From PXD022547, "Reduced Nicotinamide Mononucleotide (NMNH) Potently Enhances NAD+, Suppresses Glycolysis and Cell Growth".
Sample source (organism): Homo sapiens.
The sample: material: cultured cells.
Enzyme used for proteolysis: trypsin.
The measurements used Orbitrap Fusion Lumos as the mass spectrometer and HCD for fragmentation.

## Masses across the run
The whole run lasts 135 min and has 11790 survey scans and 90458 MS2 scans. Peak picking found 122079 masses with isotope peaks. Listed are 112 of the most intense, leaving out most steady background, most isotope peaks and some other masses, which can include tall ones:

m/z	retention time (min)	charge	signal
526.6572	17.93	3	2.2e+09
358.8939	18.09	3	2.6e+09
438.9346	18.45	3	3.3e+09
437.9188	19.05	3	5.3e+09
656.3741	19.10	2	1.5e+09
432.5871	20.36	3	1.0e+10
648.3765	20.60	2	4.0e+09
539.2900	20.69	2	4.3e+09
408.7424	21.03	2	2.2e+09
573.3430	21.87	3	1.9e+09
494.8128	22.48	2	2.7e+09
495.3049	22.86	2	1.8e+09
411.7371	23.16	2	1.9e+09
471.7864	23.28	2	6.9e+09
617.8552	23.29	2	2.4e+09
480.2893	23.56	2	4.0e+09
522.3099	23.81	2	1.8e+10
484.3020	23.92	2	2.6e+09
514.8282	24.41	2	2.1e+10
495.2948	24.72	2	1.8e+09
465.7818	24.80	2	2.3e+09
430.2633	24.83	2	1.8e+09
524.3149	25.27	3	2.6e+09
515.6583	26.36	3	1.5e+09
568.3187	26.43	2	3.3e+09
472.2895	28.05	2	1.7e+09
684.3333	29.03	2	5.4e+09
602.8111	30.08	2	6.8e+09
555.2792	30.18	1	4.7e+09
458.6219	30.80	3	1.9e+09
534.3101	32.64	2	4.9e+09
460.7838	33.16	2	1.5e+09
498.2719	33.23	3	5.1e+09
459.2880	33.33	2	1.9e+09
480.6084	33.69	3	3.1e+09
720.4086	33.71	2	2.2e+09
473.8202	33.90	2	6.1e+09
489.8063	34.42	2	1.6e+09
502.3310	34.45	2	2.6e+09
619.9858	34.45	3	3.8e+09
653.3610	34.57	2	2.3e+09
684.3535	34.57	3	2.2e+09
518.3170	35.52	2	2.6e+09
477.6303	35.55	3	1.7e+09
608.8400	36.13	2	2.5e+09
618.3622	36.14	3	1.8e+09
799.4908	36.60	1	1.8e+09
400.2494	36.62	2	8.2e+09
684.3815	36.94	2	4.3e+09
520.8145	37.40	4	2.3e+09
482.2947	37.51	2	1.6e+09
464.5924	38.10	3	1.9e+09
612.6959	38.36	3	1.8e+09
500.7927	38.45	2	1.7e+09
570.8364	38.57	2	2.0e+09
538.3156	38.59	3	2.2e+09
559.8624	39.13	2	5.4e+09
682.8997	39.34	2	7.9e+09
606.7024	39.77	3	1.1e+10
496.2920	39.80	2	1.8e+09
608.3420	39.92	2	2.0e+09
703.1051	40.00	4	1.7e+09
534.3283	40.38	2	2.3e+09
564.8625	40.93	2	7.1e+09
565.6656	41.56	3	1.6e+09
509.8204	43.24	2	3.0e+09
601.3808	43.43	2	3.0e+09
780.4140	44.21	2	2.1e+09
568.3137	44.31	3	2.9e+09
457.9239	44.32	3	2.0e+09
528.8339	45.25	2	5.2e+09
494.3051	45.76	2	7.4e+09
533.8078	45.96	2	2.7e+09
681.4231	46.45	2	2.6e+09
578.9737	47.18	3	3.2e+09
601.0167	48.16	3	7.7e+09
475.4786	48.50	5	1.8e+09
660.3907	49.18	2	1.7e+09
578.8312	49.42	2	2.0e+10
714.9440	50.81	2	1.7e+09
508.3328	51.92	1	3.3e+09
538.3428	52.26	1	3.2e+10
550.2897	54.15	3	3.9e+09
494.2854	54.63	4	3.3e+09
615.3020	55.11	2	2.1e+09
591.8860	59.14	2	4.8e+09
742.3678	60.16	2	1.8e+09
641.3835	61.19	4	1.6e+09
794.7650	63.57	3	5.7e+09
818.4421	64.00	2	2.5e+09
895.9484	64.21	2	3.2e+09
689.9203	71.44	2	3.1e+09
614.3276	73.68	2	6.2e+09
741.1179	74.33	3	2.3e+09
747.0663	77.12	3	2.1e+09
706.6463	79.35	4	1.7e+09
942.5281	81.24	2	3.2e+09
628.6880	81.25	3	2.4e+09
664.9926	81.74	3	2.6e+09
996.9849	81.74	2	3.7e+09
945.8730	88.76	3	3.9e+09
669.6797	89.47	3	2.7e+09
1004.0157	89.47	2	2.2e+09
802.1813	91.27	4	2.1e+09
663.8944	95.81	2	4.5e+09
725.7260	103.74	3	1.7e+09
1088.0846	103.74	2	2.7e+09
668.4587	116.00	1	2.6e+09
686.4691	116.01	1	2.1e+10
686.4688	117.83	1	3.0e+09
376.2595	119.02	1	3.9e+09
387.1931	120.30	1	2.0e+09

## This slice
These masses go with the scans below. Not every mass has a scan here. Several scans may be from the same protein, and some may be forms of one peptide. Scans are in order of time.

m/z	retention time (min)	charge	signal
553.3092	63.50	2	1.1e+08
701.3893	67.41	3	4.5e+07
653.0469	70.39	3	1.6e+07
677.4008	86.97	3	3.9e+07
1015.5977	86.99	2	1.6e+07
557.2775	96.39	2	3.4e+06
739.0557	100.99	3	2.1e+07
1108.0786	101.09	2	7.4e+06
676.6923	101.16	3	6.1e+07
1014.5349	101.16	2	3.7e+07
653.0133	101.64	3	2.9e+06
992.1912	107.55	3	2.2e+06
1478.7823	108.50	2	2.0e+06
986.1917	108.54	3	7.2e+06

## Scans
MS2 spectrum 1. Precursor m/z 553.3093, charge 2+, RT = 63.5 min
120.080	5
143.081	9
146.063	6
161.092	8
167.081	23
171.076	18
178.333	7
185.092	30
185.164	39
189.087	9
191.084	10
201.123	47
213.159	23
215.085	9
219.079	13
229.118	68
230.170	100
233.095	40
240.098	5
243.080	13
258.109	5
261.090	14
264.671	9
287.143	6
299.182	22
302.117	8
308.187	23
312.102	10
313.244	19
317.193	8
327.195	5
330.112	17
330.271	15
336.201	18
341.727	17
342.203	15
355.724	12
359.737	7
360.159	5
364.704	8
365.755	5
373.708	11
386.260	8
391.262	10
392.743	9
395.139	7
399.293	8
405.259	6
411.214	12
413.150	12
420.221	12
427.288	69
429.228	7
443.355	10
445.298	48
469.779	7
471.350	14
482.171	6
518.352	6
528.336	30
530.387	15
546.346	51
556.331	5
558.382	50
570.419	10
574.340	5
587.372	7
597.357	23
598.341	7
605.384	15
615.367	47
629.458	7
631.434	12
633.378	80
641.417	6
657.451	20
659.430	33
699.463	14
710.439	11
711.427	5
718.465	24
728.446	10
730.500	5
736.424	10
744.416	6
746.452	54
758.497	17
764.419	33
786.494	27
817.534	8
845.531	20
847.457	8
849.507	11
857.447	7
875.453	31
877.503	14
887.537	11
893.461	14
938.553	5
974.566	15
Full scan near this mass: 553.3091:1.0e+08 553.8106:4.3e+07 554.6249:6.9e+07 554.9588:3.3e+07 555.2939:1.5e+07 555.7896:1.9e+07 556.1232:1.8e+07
Suggested sequence: no peptide assigned

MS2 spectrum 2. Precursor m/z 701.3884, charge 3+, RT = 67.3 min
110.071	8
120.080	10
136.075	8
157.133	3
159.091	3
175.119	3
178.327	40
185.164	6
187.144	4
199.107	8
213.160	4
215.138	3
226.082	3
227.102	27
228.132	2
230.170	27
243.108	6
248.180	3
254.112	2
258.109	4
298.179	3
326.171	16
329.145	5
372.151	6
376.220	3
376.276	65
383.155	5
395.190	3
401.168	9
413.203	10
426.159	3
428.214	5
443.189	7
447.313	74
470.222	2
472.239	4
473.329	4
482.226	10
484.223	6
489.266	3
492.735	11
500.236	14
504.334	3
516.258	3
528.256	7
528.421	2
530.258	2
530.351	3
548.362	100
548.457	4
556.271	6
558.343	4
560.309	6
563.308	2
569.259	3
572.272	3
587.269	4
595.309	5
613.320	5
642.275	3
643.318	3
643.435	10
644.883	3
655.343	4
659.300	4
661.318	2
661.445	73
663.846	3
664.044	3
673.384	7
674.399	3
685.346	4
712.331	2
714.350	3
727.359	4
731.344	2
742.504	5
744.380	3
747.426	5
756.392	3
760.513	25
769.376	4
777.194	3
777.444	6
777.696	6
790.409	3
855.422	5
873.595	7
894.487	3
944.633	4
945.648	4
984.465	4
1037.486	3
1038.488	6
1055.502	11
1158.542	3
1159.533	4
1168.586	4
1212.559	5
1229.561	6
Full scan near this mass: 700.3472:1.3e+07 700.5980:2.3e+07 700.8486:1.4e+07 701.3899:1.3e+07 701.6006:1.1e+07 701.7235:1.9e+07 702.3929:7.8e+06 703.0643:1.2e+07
Suggested sequence: SSPEVSSINQEALVLTAK[+229.1629] (very high)
Source protein: Chromatin accessibility complex protein 1 (CHRAC1, Q9NRG0)
Matched peaks: 185.164 = LV-CO internal; 187.144 = LT-CO internal; 199.107 = PE-CO internal; 213.160 = LV internal; 215.138 = LT internal; 227.102 = PE internal; 228.132 = IN internal; 230.170 = intact tag; 243.108 = NQ internal; 254.112 = b3-H2O; 258.109 = QE internal; 326.171 = PEV internal; 329.145 = QEA internal; 372.151 = NQE internal; 376.276 = y1; 383.155 = b4-H2O; 401.168 = b4; 413.203 = SPEV internal; 443.189 = NQEA internal; 447.313 = y2; 472.239 = a5; 482.226 = b5-H2O; 500.236 = b5; 530.351 = y3-H2O; 548.362 = y3; 569.259 = b6-H2O; 587.269 = b6; 613.320 = PEVSSI internal; 643.435 = y4-H2O; 661.445 = y4; 742.504 = y5-H2O; 760.513 = y5; 769.376 = b8-H2O; 873.595 = y6; 944.633 = y7; 1229.561 = b12

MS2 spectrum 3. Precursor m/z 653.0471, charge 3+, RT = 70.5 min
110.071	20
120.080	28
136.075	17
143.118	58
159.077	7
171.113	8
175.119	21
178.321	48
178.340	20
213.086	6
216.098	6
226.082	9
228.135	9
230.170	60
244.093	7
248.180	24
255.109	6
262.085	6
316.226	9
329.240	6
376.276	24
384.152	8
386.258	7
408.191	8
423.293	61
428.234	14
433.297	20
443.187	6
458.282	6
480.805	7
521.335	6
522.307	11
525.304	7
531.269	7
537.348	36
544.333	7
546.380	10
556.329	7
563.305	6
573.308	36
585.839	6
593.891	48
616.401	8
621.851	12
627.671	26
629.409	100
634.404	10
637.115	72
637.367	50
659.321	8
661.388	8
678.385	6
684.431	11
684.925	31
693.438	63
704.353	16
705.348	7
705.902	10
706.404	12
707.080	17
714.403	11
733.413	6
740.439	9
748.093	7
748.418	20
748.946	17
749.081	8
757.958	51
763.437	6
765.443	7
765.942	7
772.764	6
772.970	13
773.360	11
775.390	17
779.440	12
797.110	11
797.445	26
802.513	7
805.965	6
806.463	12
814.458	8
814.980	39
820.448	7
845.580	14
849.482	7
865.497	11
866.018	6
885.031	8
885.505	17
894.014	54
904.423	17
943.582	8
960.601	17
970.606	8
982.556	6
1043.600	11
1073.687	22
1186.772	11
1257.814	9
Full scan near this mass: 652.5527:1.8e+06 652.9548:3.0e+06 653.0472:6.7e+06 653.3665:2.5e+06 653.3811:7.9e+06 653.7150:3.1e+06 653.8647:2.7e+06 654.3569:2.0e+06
Suggested sequence: GIGTNEQAIIDVLTK[+229.1629]R (very high)
Source protein: Annexin A8-like protein 1 (ANXA8L1, Q5VT79) (or a close relative)
Matched peaks: 143.118 = a2; 159.077 = GT internal; 171.113 = b2; 175.119 = y1; 216.098 = TN internal; 226.082 = NE-H2O internal; 228.135 = b3; 230.170 = intact tag; 244.093 = NE internal; 423.293 = y5²⁺; 443.187 = NEQA internal; 480.805 = y6²⁺; 537.348 = y7²⁺; 593.891 = y8²⁺; 616.401 = y3-NH3; 629.409 = y9²⁺; 684.431 = y10-H2O²⁺; 684.925 = y10-NH3²⁺; 693.438 = y10²⁺; 748.946 = y11-H2O²⁺; 757.958 = y11²⁺; 806.463 = y12-NH3²⁺; 814.980 = y12²⁺; 845.580 = y5; 865.497 = y13²⁺; 885.505 = y14-NH3²⁺; 894.014 = y14²⁺; 943.582 = y6-NH3; 960.601 = y6; 1073.687 = y7; 1186.772 = y8; 1257.814 = y9

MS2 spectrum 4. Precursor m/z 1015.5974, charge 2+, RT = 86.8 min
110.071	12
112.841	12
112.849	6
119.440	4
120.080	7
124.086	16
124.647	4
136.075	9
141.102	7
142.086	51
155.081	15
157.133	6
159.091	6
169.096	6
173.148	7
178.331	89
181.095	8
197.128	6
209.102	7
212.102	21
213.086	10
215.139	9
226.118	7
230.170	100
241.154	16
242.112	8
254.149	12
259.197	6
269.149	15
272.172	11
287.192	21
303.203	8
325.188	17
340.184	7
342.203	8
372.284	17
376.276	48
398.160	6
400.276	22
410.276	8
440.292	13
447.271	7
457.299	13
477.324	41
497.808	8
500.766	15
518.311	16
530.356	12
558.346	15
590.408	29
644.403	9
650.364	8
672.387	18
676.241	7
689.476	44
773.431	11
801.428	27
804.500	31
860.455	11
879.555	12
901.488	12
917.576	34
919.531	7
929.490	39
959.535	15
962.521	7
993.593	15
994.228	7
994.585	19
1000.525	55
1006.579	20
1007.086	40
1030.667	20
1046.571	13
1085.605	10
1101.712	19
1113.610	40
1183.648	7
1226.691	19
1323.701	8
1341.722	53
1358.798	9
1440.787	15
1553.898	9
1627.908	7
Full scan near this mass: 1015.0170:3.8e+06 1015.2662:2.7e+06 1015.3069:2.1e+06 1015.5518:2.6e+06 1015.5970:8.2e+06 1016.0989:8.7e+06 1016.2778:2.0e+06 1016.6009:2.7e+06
Suggested sequence: [+229.1629]-GIGTNEQAIIDVLTK[+229.1629] (very high)
Source protein: Annexin A8-like protein 1 (ANXA8L1, Q5VT79) (or a close relative)
Matched peaks: 197.128 = LT-H2O internal; 215.139 = LT internal; 230.170 = intact tag; 259.197 = a1; 287.192 = b1; 342.203 = IID internal; 372.284 = a2; 376.276 = y1; 400.276 = b2; 457.299 = b3; 477.324 = y2; 558.346 = b4; 590.408 = y3; 672.387 = b5; 689.476 = y4; 773.431 = a6; 801.428 = b6; 804.500 = y5; 901.488 = a7; 917.576 = y6; 929.490 = b7; 1000.525 = b8; 1007.086 = precursor-NH3²⁺; 1030.667 = y7; 1101.712 = y8; 1113.610 = b9; 1226.691 = b10; 1323.701 = b11-H2O; 1341.722 = b11; 1358.798 = y10; 1440.787 = b12

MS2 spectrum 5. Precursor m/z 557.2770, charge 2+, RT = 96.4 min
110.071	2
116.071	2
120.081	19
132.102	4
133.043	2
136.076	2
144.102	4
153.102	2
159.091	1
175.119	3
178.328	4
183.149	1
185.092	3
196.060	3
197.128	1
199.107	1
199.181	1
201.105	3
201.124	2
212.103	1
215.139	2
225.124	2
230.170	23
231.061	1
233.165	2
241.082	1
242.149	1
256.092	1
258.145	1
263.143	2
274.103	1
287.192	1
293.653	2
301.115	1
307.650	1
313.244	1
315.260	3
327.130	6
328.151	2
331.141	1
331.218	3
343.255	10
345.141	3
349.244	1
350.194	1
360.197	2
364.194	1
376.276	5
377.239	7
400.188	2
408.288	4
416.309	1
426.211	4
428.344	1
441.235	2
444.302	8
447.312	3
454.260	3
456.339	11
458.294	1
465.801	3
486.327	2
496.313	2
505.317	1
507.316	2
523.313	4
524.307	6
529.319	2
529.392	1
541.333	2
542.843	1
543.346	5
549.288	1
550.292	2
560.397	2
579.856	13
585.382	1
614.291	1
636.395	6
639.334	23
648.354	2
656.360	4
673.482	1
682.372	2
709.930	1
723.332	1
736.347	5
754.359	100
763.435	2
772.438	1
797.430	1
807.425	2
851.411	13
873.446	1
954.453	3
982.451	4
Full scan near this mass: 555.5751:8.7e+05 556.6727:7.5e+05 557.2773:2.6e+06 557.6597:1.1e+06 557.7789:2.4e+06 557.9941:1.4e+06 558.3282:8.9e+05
Suggested sequence: [+229.1629]-FFDDPML (very high)
Source protein: 116 kDa U5 small nuclear ribonucleoprotein component (EFTUD2, Q15029)
Matched peaks: 120.081 = immonium F; 132.102 = y1; 230.170 = intact tag; 231.061 = DD internal; 263.143 = y2; 349.244 = a1; 360.197 = y3; 377.239 = b1; 496.313 = a2; 524.307 = b2; 639.334 = b3; 736.347 = b4-H2O; 754.359 = b4; 851.411 = b5; 954.453 = a6; 982.451 = b6

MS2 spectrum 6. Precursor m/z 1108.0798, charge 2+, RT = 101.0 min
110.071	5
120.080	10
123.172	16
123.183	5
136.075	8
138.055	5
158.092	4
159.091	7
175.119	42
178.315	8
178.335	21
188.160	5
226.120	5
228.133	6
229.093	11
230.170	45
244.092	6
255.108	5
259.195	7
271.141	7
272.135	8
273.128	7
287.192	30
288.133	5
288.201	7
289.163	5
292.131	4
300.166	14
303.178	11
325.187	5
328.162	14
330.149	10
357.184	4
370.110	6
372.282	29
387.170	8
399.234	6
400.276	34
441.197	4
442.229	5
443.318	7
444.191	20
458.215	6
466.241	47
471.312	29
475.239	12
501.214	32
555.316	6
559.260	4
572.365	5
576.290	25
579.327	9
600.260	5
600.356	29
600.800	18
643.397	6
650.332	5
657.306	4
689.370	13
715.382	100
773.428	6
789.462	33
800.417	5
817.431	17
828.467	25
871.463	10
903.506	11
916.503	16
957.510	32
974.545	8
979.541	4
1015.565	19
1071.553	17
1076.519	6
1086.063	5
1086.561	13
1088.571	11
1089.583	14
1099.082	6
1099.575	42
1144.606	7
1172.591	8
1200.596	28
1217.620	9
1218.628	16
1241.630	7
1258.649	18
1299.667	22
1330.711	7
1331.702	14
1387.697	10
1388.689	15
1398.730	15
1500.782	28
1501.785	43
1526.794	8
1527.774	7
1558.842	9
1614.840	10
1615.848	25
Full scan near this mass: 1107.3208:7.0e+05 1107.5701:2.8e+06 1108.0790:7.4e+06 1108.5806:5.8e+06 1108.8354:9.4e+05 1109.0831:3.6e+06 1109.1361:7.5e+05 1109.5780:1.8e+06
Suggested sequence: [+229.1629]-GLAEDIENEVVQITWNR (very high)
Source protein: 116 kDa U5 small nuclear ribonucleoprotein component (EFTUD2, Q15029)
Matched peaks: 158.092 = y1-NH3; 159.091 = immonium W; 175.119 = y1; 228.133 = VQ internal; 230.170 = intact tag; 244.092 = EN internal; 259.195 = a1; 272.135 = y2-NH3; 287.192 = b1; 288.133 = TW internal; 289.163 = y2; 372.282 = a2; 400.276 = b2; 442.229 = NEVV internal; 443.318 = a3; 458.215 = y3-NH3; 471.312 = b3; 475.239 = y3; 559.260 = y4-NH3; 576.290 = y4; 600.356 = b4; 689.370 = y5; 715.382 = b5; 817.431 = y6; 828.467 = b6; 916.503 = y7; 957.510 = b7; 1015.565 = y8; 1071.553 = b8; 1099.082 = precursor-H2O²⁺; 1099.575 = precursor-NH3²⁺; 1144.606 = y9; 1200.596 = b9; 1241.630 = y10-NH3; 1258.649 = y10; 1299.667 = b10; 1387.697 = y11; 1388.689 = y11 iso1; 1398.730 = b11; 1500.782 = y12; 1501.785 = y12 iso1; 1526.794 = b12

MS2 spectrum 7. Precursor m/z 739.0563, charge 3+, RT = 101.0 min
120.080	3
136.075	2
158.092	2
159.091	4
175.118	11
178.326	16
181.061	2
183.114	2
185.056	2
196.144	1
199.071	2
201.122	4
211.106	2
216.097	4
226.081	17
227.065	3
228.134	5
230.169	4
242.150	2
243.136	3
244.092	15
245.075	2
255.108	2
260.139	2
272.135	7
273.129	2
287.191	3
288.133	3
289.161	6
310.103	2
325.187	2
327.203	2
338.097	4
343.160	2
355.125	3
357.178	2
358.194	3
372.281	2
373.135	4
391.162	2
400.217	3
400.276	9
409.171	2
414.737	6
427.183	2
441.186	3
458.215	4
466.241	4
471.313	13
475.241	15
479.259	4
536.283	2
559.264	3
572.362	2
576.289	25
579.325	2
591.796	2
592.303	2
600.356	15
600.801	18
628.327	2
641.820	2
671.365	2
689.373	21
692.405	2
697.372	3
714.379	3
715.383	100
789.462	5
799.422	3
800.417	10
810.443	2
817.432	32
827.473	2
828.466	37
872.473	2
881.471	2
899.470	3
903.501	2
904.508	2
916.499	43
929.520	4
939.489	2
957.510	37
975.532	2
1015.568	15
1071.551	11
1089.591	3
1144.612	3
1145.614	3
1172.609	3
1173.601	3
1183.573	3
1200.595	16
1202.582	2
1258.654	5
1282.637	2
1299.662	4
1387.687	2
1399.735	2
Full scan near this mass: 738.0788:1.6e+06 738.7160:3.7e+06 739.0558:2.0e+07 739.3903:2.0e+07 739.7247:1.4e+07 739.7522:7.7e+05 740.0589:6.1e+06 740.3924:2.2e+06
The same neutral mass as scan 6, at another charge and at about the same time. The peaks in common include scan 6's y4, y5, y6, y7, y8, y9, y10 and y11.
Suggested sequence: [+229.1629]-GLAEDIENEVVQITWNR (very high)
Source protein: 116 kDa U5 small nuclear ribonucleoprotein component (EFTUD2, Q15029)
Matched peaks: 158.092 = y1-NH3; 159.091 = immonium W; 175.118 = y1; 216.097 = EN-CO internal; 226.081 = EN-H2O internal; 227.065 = ED-H2O internal; 228.134 = VQ internal; 230.169 = intact tag; 242.150 = QI internal; 243.136 = IE internal; 244.092 = EN internal; 245.075 = ED internal; 260.139 = TW-CO internal; 272.135 = y2-NH3; 287.191 = b1; 288.133 = TW internal; 289.161 = y2; 327.203 = VVQ internal; 343.160 = NEV internal; 355.125 = ENE-H2O internal; 357.178 = IEN internal; 372.281 = a2; 373.135 = ENE internal; 400.217 = y6-H2O²⁺; 400.276 = b2; 458.215 = y3-NH3; 471.313 = b3; 475.241 = y3; 559.264 = y4-NH3; 572.362 = a4; 576.289 = y4; 600.356 = b4; 671.365 = y5-H2O; 689.373 = y5; 697.372 = b5-H2O; 715.383 = b5; 799.422 = y6-H2O; 817.432 = y6; 828.466 = b6; 899.470 = y7-NH3; 916.499 = y7; 929.520 = a7; 957.510 = b7; 1015.568 = y8; 1071.551 = b8; 1144.612 = y9; 1145.614 = y9 iso1; 1183.573 = b9-NH3; 1200.595 = b9; 1258.654 = y10; 1282.637 = b10-NH3; 1299.662 = b10; 1387.687 = y11

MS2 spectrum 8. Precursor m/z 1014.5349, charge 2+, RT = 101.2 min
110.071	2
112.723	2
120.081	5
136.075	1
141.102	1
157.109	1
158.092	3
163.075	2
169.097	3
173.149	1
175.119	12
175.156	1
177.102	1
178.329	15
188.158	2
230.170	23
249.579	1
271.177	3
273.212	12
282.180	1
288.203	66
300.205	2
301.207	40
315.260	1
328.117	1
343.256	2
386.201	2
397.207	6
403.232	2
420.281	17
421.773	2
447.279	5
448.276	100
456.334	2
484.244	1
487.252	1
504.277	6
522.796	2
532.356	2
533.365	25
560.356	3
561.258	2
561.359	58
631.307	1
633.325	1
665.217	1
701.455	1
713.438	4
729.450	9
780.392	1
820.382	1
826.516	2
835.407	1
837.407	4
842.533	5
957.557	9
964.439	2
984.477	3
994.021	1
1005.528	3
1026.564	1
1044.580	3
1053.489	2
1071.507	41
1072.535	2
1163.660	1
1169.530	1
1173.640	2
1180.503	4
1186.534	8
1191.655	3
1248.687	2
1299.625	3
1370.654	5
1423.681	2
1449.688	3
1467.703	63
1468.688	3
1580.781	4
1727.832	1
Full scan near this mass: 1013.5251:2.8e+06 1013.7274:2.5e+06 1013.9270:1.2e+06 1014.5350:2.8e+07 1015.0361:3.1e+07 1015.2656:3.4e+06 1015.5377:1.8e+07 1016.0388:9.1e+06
Suggested sequence: [+229.1629]-AFIPAIDSFGFETDLR (very high)
Source protein: 116 kDa U5 small nuclear ribonucleoprotein component (EFTUD2, Q15029)
Matched peaks: 120.081 = immonium F; 141.102 = PA-CO internal; 157.109 = y1-H2O; 158.092 = y1-NH3; 169.097 = PA internal; 175.119 = y1; 230.170 = intact tag; 271.177 = y2-NH3; 273.212 = a1; 282.180 = IPA internal; 288.203 = y2; 301.207 = b1; 386.201 = y3-NH3; 397.207 = PAID internal; 403.232 = y3; 420.281 = a2; 448.276 = b2; 487.252 = y4-NH3; 504.277 = y4; 533.365 = a3; 561.359 = b3; 631.307 = PAIDSF internal; 633.325 = y5; 701.455 = a5; 729.450 = b5; 780.392 = y6; 820.382 = y7-NH3; 837.407 = y7; 842.533 = b6; 957.557 = b7; 984.477 = y8; 1005.528 = precursor-H2O²⁺; 1044.580 = b8; 1053.489 = y9-H2O; 1071.507 = y9; 1163.660 = a9; 1173.640 = b9-H2O; 1186.534 = y10; 1191.655 = b9; 1248.687 = b10; 1299.625 = y11; 1370.654 = y12; 1449.688 = y13-H2O; 1467.703 = y13; 1580.781 = y14

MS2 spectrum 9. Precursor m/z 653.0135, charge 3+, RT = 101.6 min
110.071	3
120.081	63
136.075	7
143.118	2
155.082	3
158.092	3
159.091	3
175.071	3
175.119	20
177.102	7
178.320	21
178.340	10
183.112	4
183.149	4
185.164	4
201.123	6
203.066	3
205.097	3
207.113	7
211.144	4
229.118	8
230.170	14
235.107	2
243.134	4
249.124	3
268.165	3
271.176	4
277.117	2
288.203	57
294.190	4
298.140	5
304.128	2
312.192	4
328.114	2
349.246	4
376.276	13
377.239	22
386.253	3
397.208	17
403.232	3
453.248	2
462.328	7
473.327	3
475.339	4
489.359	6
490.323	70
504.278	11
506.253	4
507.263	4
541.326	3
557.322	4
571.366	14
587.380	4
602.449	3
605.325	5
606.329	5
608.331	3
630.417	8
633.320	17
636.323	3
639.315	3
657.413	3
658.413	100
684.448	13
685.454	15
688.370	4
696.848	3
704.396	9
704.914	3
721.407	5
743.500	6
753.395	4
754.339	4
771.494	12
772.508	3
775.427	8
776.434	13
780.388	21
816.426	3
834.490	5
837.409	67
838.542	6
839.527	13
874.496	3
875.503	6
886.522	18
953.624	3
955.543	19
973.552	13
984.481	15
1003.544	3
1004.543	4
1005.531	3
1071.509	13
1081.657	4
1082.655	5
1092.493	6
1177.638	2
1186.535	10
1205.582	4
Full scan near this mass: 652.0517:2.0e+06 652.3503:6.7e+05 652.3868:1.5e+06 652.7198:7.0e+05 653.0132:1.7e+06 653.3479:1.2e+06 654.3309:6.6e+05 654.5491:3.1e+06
Compared with scan 8, the neutral mass is about 71.04 Da lighter. The peaks in common include that scan's y3, y4, y5, y6, y7, y8, y9 and y10. Moved by the same mass: scan 8's b2 to 377.239 (b1 here), b3 to 490.323 (b2 here), b5 to 658.413 (b4 here), b6 to 771.494 (b5 here), b7 to 886.522 (b6 here).
Suggested sequence: [+229.1629]-FIPAIDSFGFETDLR (very high)
Source protein: 116 kDa U5 small nuclear ribonucleoprotein component (EFTUD2, Q15029)
Matched peaks: 120.081 = immonium F; 158.092 = y1-NH3; 175.071 = DS-CO internal; 175.119 = y1; 177.102 = FG-CO internal; 183.149 = IP-CO internal; 201.123 = ID-CO internal; 203.066 = DS internal; 205.097 = FG internal; 207.113 = SF-CO internal; 211.144 = IP internal; 229.118 = ID internal; 230.170 = intact tag; 235.107 = SF internal; 249.124 = FE-CO internal; 271.176 = y2-NH3; 277.117 = FE internal; 288.203 = y2; 349.246 = a1; 377.239 = b1; 397.208 = PAID internal; 403.232 = y3; 462.328 = a2; 490.323 = b2; 504.278 = y4; 587.380 = b3; 630.417 = a4; 633.320 = y5; 658.413 = b4; 743.500 = a5; 771.494 = b5; 780.388 = y6; 837.409 = y7; 886.522 = b6; 955.543 = b7-H2O; 973.552 = b7; 984.481 = y8; 1071.509 = y9; 1177.638 = b9; 1186.535 = y10

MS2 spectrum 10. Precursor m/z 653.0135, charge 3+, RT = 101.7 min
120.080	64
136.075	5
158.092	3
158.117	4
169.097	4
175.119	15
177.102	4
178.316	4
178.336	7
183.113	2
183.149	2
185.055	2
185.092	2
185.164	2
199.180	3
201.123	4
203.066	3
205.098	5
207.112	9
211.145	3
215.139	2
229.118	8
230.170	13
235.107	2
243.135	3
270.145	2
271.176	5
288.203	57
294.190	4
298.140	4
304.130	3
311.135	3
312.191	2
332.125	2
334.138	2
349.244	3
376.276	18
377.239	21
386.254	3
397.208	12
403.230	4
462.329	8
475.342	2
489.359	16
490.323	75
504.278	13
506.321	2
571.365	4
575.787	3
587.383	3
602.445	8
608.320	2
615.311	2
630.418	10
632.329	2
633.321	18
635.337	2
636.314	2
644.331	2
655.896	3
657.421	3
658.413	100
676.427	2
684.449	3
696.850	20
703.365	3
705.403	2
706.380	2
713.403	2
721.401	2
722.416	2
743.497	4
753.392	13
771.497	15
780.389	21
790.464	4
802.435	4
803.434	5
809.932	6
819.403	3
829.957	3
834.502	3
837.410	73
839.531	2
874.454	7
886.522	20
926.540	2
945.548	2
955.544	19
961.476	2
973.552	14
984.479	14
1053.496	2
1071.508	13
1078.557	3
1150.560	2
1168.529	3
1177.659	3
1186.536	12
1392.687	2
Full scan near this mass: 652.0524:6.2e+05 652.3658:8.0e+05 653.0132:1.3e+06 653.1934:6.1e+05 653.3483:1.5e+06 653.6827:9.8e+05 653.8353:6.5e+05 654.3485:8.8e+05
The same precursor as scan 9 and at about the same time. Recurring here: that scan's y3, y4, y5, y6, y7, y8, y9 and y10.
Suggested sequence: [+229.1629]-FIPAIDSFGFETDLR (very high)
Source protein: 116 kDa U5 small nuclear ribonucleoprotein component (EFTUD2, Q15029)
Matched peaks: 120.080 = immonium F; 158.092 = y1-NH3; 169.097 = PA internal; 175.119 = y1; 177.102 = FG-CO internal; 183.149 = IP-CO internal; 185.055 = DS-H2O internal; 201.123 = ID-CO internal; 203.066 = DS internal; 205.098 = FG internal; 207.112 = SF-CO internal; 211.145 = IP internal; 229.118 = ID internal; 230.170 = intact tag; 235.107 = SF internal; 271.176 = y2-NH3; 288.203 = y2; 334.138 = GFE internal; 349.244 = a1; 377.239 = b1; 397.208 = PAID internal; 403.230 = y3; 462.329 = a2; 490.323 = b2; 504.278 = y4; 615.311 = y5-H2O; 630.418 = a4; 633.321 = y5; 658.413 = b4; 743.497 = a5; 771.497 = b5; 780.389 = y6; 819.403 = y7-H2O; 837.410 = y7; 886.522 = b6; 955.544 = b7-H2O; 973.552 = b7; 984.479 = y8; 1053.496 = y9-H2O; 1071.508 = y9; 1168.529 = y10-H2O; 1186.536 = y10

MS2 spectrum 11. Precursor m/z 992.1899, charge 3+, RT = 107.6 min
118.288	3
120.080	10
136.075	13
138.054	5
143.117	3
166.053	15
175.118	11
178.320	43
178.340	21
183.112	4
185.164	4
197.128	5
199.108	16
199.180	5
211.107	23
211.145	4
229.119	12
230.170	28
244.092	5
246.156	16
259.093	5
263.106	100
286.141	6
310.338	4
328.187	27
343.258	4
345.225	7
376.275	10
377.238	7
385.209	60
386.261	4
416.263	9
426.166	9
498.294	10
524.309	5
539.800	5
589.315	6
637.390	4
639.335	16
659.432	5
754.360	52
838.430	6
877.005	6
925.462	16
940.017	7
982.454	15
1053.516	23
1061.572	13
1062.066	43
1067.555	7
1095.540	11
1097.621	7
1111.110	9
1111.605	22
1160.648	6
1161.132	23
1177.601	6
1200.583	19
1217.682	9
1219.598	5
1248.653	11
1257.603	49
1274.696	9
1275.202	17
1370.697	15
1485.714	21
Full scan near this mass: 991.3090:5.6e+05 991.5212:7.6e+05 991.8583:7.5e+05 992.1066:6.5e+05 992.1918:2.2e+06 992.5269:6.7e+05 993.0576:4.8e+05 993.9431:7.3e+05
Suggested sequence: [+229.1629]-FFDDPMLLELAK[+229.1629]QDVVLNYPM[+15.9949] as its M+2 isotope (moderate); [+229.1629]-FFDDPMLLELAK[+229.1629]QDVVLN[+0.9840]YPM[+15.9949] as its M+1 isotope (very low)
Source protein: 116 kDa U5 small nuclear ribonucleoprotein component (EFTUD2, Q15029)
Matched peaks (best match): 120.080 = immonium F; 136.075 = immonium Y; 166.053 = y1; 199.108 = y2-CH4SO; 230.170 = intact tag; 263.106 = y2; 377.238 = b1; 426.166 = y3; 524.309 = b2; 639.335 = b3; 754.360 = b4; 940.017 = b12²⁺; 982.454 = b6; 1061.572 = b14²⁺; 1062.066 = b14²⁺ iso1; 1095.540 = b7; 1111.110 = b15²⁺; 1111.605 = b15²⁺ iso1; 1160.648 = b16²⁺

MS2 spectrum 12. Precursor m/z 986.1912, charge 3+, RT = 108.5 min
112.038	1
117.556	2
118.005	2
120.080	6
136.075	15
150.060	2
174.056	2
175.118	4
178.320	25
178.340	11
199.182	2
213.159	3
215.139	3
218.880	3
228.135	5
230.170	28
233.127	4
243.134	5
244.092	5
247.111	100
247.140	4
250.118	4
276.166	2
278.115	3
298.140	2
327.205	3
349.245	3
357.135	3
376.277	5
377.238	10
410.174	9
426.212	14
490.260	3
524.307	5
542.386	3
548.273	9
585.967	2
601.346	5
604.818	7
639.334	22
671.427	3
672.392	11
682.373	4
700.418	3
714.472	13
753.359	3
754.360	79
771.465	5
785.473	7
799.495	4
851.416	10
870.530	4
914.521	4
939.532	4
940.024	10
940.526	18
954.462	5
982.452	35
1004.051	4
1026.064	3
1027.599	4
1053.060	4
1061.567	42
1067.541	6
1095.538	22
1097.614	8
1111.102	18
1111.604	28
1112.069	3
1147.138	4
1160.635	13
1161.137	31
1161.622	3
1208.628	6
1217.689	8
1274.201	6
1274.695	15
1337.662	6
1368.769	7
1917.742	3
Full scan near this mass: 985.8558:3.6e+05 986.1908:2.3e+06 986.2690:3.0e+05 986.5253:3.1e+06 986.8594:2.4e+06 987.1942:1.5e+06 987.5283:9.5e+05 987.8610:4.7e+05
Against scan 5, the neutral mass is about 1843.01 Da heavier. Shared peaks include that scan's b1, b2, b3, b4, b5 and b6.
Suggested sequence: [+229.1629]-FFDDPMLLELAK[+229.1629]QDVVLNYPM (very high)
Source protein: 116 kDa U5 small nuclear ribonucleoprotein component (EFTUD2, Q15029)
Matched peaks: 120.080 = immonium F; 136.075 = immonium Y; 150.060 = y1; 213.159 = VL internal; 215.139 = LE-CO internal; 228.135 = LN internal; 230.170 = intact tag; 243.134 = LE internal; 244.092 = QD internal; 247.111 = y2; 250.118 = NY-CO internal; 278.115 = NY internal; 327.205 = VLN internal; 349.245 = a1; 377.238 = b1; 410.174 = y3; 524.307 = b2; 542.386 = LAK[+229.1629] internal; 601.346 = K[+229.1629]QD internal; 639.334 = b3; 671.427 = ELAK[+229.1629] internal; 672.392 = AK[+229.1629]QD internal; 700.418 = K[+229.1629]QDV internal; 754.360 = b4; 851.416 = b5; 940.024 = b12²⁺; 940.526 = b12²⁺ iso1; 954.462 = a6; 982.452 = b6; 1004.051 = b13²⁺; 1053.060 = b14-NH3²⁺; 1061.567 = b14²⁺; 1067.541 = a7; 1095.538 = b7; 1111.102 = b15²⁺; 1111.604 = b15²⁺ iso1; 1160.635 = b16²⁺; 1161.137 = b16²⁺ iso1; 1208.628 = b8; 1274.201 = b18²⁺; 1274.695 = b18²⁺ iso1; 1337.662 = b9

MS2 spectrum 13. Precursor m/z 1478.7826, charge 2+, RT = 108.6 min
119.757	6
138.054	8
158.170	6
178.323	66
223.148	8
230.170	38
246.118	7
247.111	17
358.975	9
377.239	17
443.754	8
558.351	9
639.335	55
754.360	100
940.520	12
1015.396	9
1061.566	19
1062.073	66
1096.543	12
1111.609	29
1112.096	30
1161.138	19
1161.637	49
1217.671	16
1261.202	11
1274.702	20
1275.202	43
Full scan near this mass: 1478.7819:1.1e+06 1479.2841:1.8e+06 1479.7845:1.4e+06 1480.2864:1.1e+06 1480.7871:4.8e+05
Same neutral mass as scan 12, in a different charge state and at about the same time. The peaks in common include that scan's b1, b3, b4, b14²⁺ and y2.
Suggested sequence: [+229.1629]-FFDDPMLLELAK[+229.1629]QDVVLNYPM (high)
Source protein: 116 kDa U5 small nuclear ribonucleoprotein component (EFTUD2, Q15029)
Matched peaks: 230.170 = intact tag; 247.111 = y2; 377.239 = b1; 639.335 = b3; 754.360 = b4; 1061.566 = b14²⁺

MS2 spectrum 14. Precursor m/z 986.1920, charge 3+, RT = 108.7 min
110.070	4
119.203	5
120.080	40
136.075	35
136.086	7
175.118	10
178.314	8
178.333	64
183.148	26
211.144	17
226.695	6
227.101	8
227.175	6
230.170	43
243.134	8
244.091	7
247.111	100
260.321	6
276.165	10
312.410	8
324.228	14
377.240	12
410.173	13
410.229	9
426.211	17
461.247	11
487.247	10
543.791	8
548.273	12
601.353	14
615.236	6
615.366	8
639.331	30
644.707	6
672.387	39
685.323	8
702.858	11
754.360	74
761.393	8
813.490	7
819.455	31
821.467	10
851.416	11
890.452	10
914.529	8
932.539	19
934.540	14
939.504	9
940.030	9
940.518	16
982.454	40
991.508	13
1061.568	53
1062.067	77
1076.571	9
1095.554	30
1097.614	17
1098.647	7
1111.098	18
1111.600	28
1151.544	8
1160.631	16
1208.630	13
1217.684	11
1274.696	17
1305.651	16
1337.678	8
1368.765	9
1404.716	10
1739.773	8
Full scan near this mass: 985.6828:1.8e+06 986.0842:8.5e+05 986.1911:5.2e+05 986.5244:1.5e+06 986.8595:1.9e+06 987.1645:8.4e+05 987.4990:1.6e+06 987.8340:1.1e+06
Same precursor as scan 12 and at about the same time. The peaks in common include that scan's b8, b9, b12²⁺, b14²⁺, b15²⁺, b16²⁺, y2 and y3.
Suggested sequence: [+229.1629]-FFDDPMLLELAK[+229.1629]QDVVLNYPM (very high)
Source protein: 116 kDa U5 small nuclear ribonucleoprotein component (EFTUD2, Q15029)
Matched peaks: 120.080 = immonium F; 136.075 = immonium Y; 230.170 = intact tag; 247.111 = y2; 377.240 = b1; 410.173 = y3; 601.353 = K[+229.1629]QD internal; 639.331 = b3; 672.387 = AK[+229.1629]QD internal; 754.360 = b4; 851.416 = b5; 940.030 = b12²⁺; 982.454 = b6; 1061.568 = b14²⁺; 1062.067 = b14²⁺ iso1; 1095.554 = b7; 1111.098 = b15²⁺; 1111.600 = b15²⁺ iso1; 1160.631 = b16²⁺; 1208.630 = b8; 1337.678 = b9

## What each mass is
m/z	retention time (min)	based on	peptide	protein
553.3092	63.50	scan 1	no label	-
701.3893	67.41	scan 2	SSPEVSSINQEALVLTAK[+229.1629]	CHRAC1
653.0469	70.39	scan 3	GIGTNEQAIIDVLTK[+229.1629]R	ANXA8L1 (or a close relative)
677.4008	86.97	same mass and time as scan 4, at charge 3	[+229.1629]-GIGTNEQAIIDVLTK[+229.1629]	ANXA8L1 (or a close relative)
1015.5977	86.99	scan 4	[+229.1629]-GIGTNEQAIIDVLTK[+229.1629]	ANXA8L1 (or a close relative)
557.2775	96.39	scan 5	[+229.1629]-FFDDPML	EFTUD2
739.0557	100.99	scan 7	[+229.1629]-GLAEDIENEVVQITWNR	EFTUD2
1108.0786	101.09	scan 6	[+229.1629]-GLAEDIENEVVQITWNR	EFTUD2
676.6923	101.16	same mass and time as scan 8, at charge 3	[+229.1629]-AFIPAIDSFGFETDLR	EFTUD2
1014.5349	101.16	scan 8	[+229.1629]-AFIPAIDSFGFETDLR	EFTUD2
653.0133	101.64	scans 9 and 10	[+229.1629]-FIPAIDSFGFETDLR	EFTUD2
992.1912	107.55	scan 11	[+229.1629]-FFDDPMLLELAK[+229.1629]QDVVLNYPM[+15.9949] as its M+2 isotope (uncertain)	EFTUD2
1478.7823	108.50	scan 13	[+229.1629]-FFDDPMLLELAK[+229.1629]QDVVLNYPM	EFTUD2
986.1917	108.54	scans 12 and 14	[+229.1629]-FFDDPMLLELAK[+229.1629]QDVVLNYPM	EFTUD2

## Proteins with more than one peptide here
- Scans 3 and 4: 2 peptides of Annexin A8-like protein 1 (ANXA8L1, Q5VT79). These scans cover residues 36-51 of its 327 residues. Each could also come from a close relative.
- Scans 5, 6, 7, 8, 9, 10, 11, 12, 13 and 14: 5 peptides of 116 kDa U5 small nuclear ribonucleoprotein component (EFTUD2, Q15029). These scans cover residues 695-711, 873-888 and 952-972 of its 972 residues.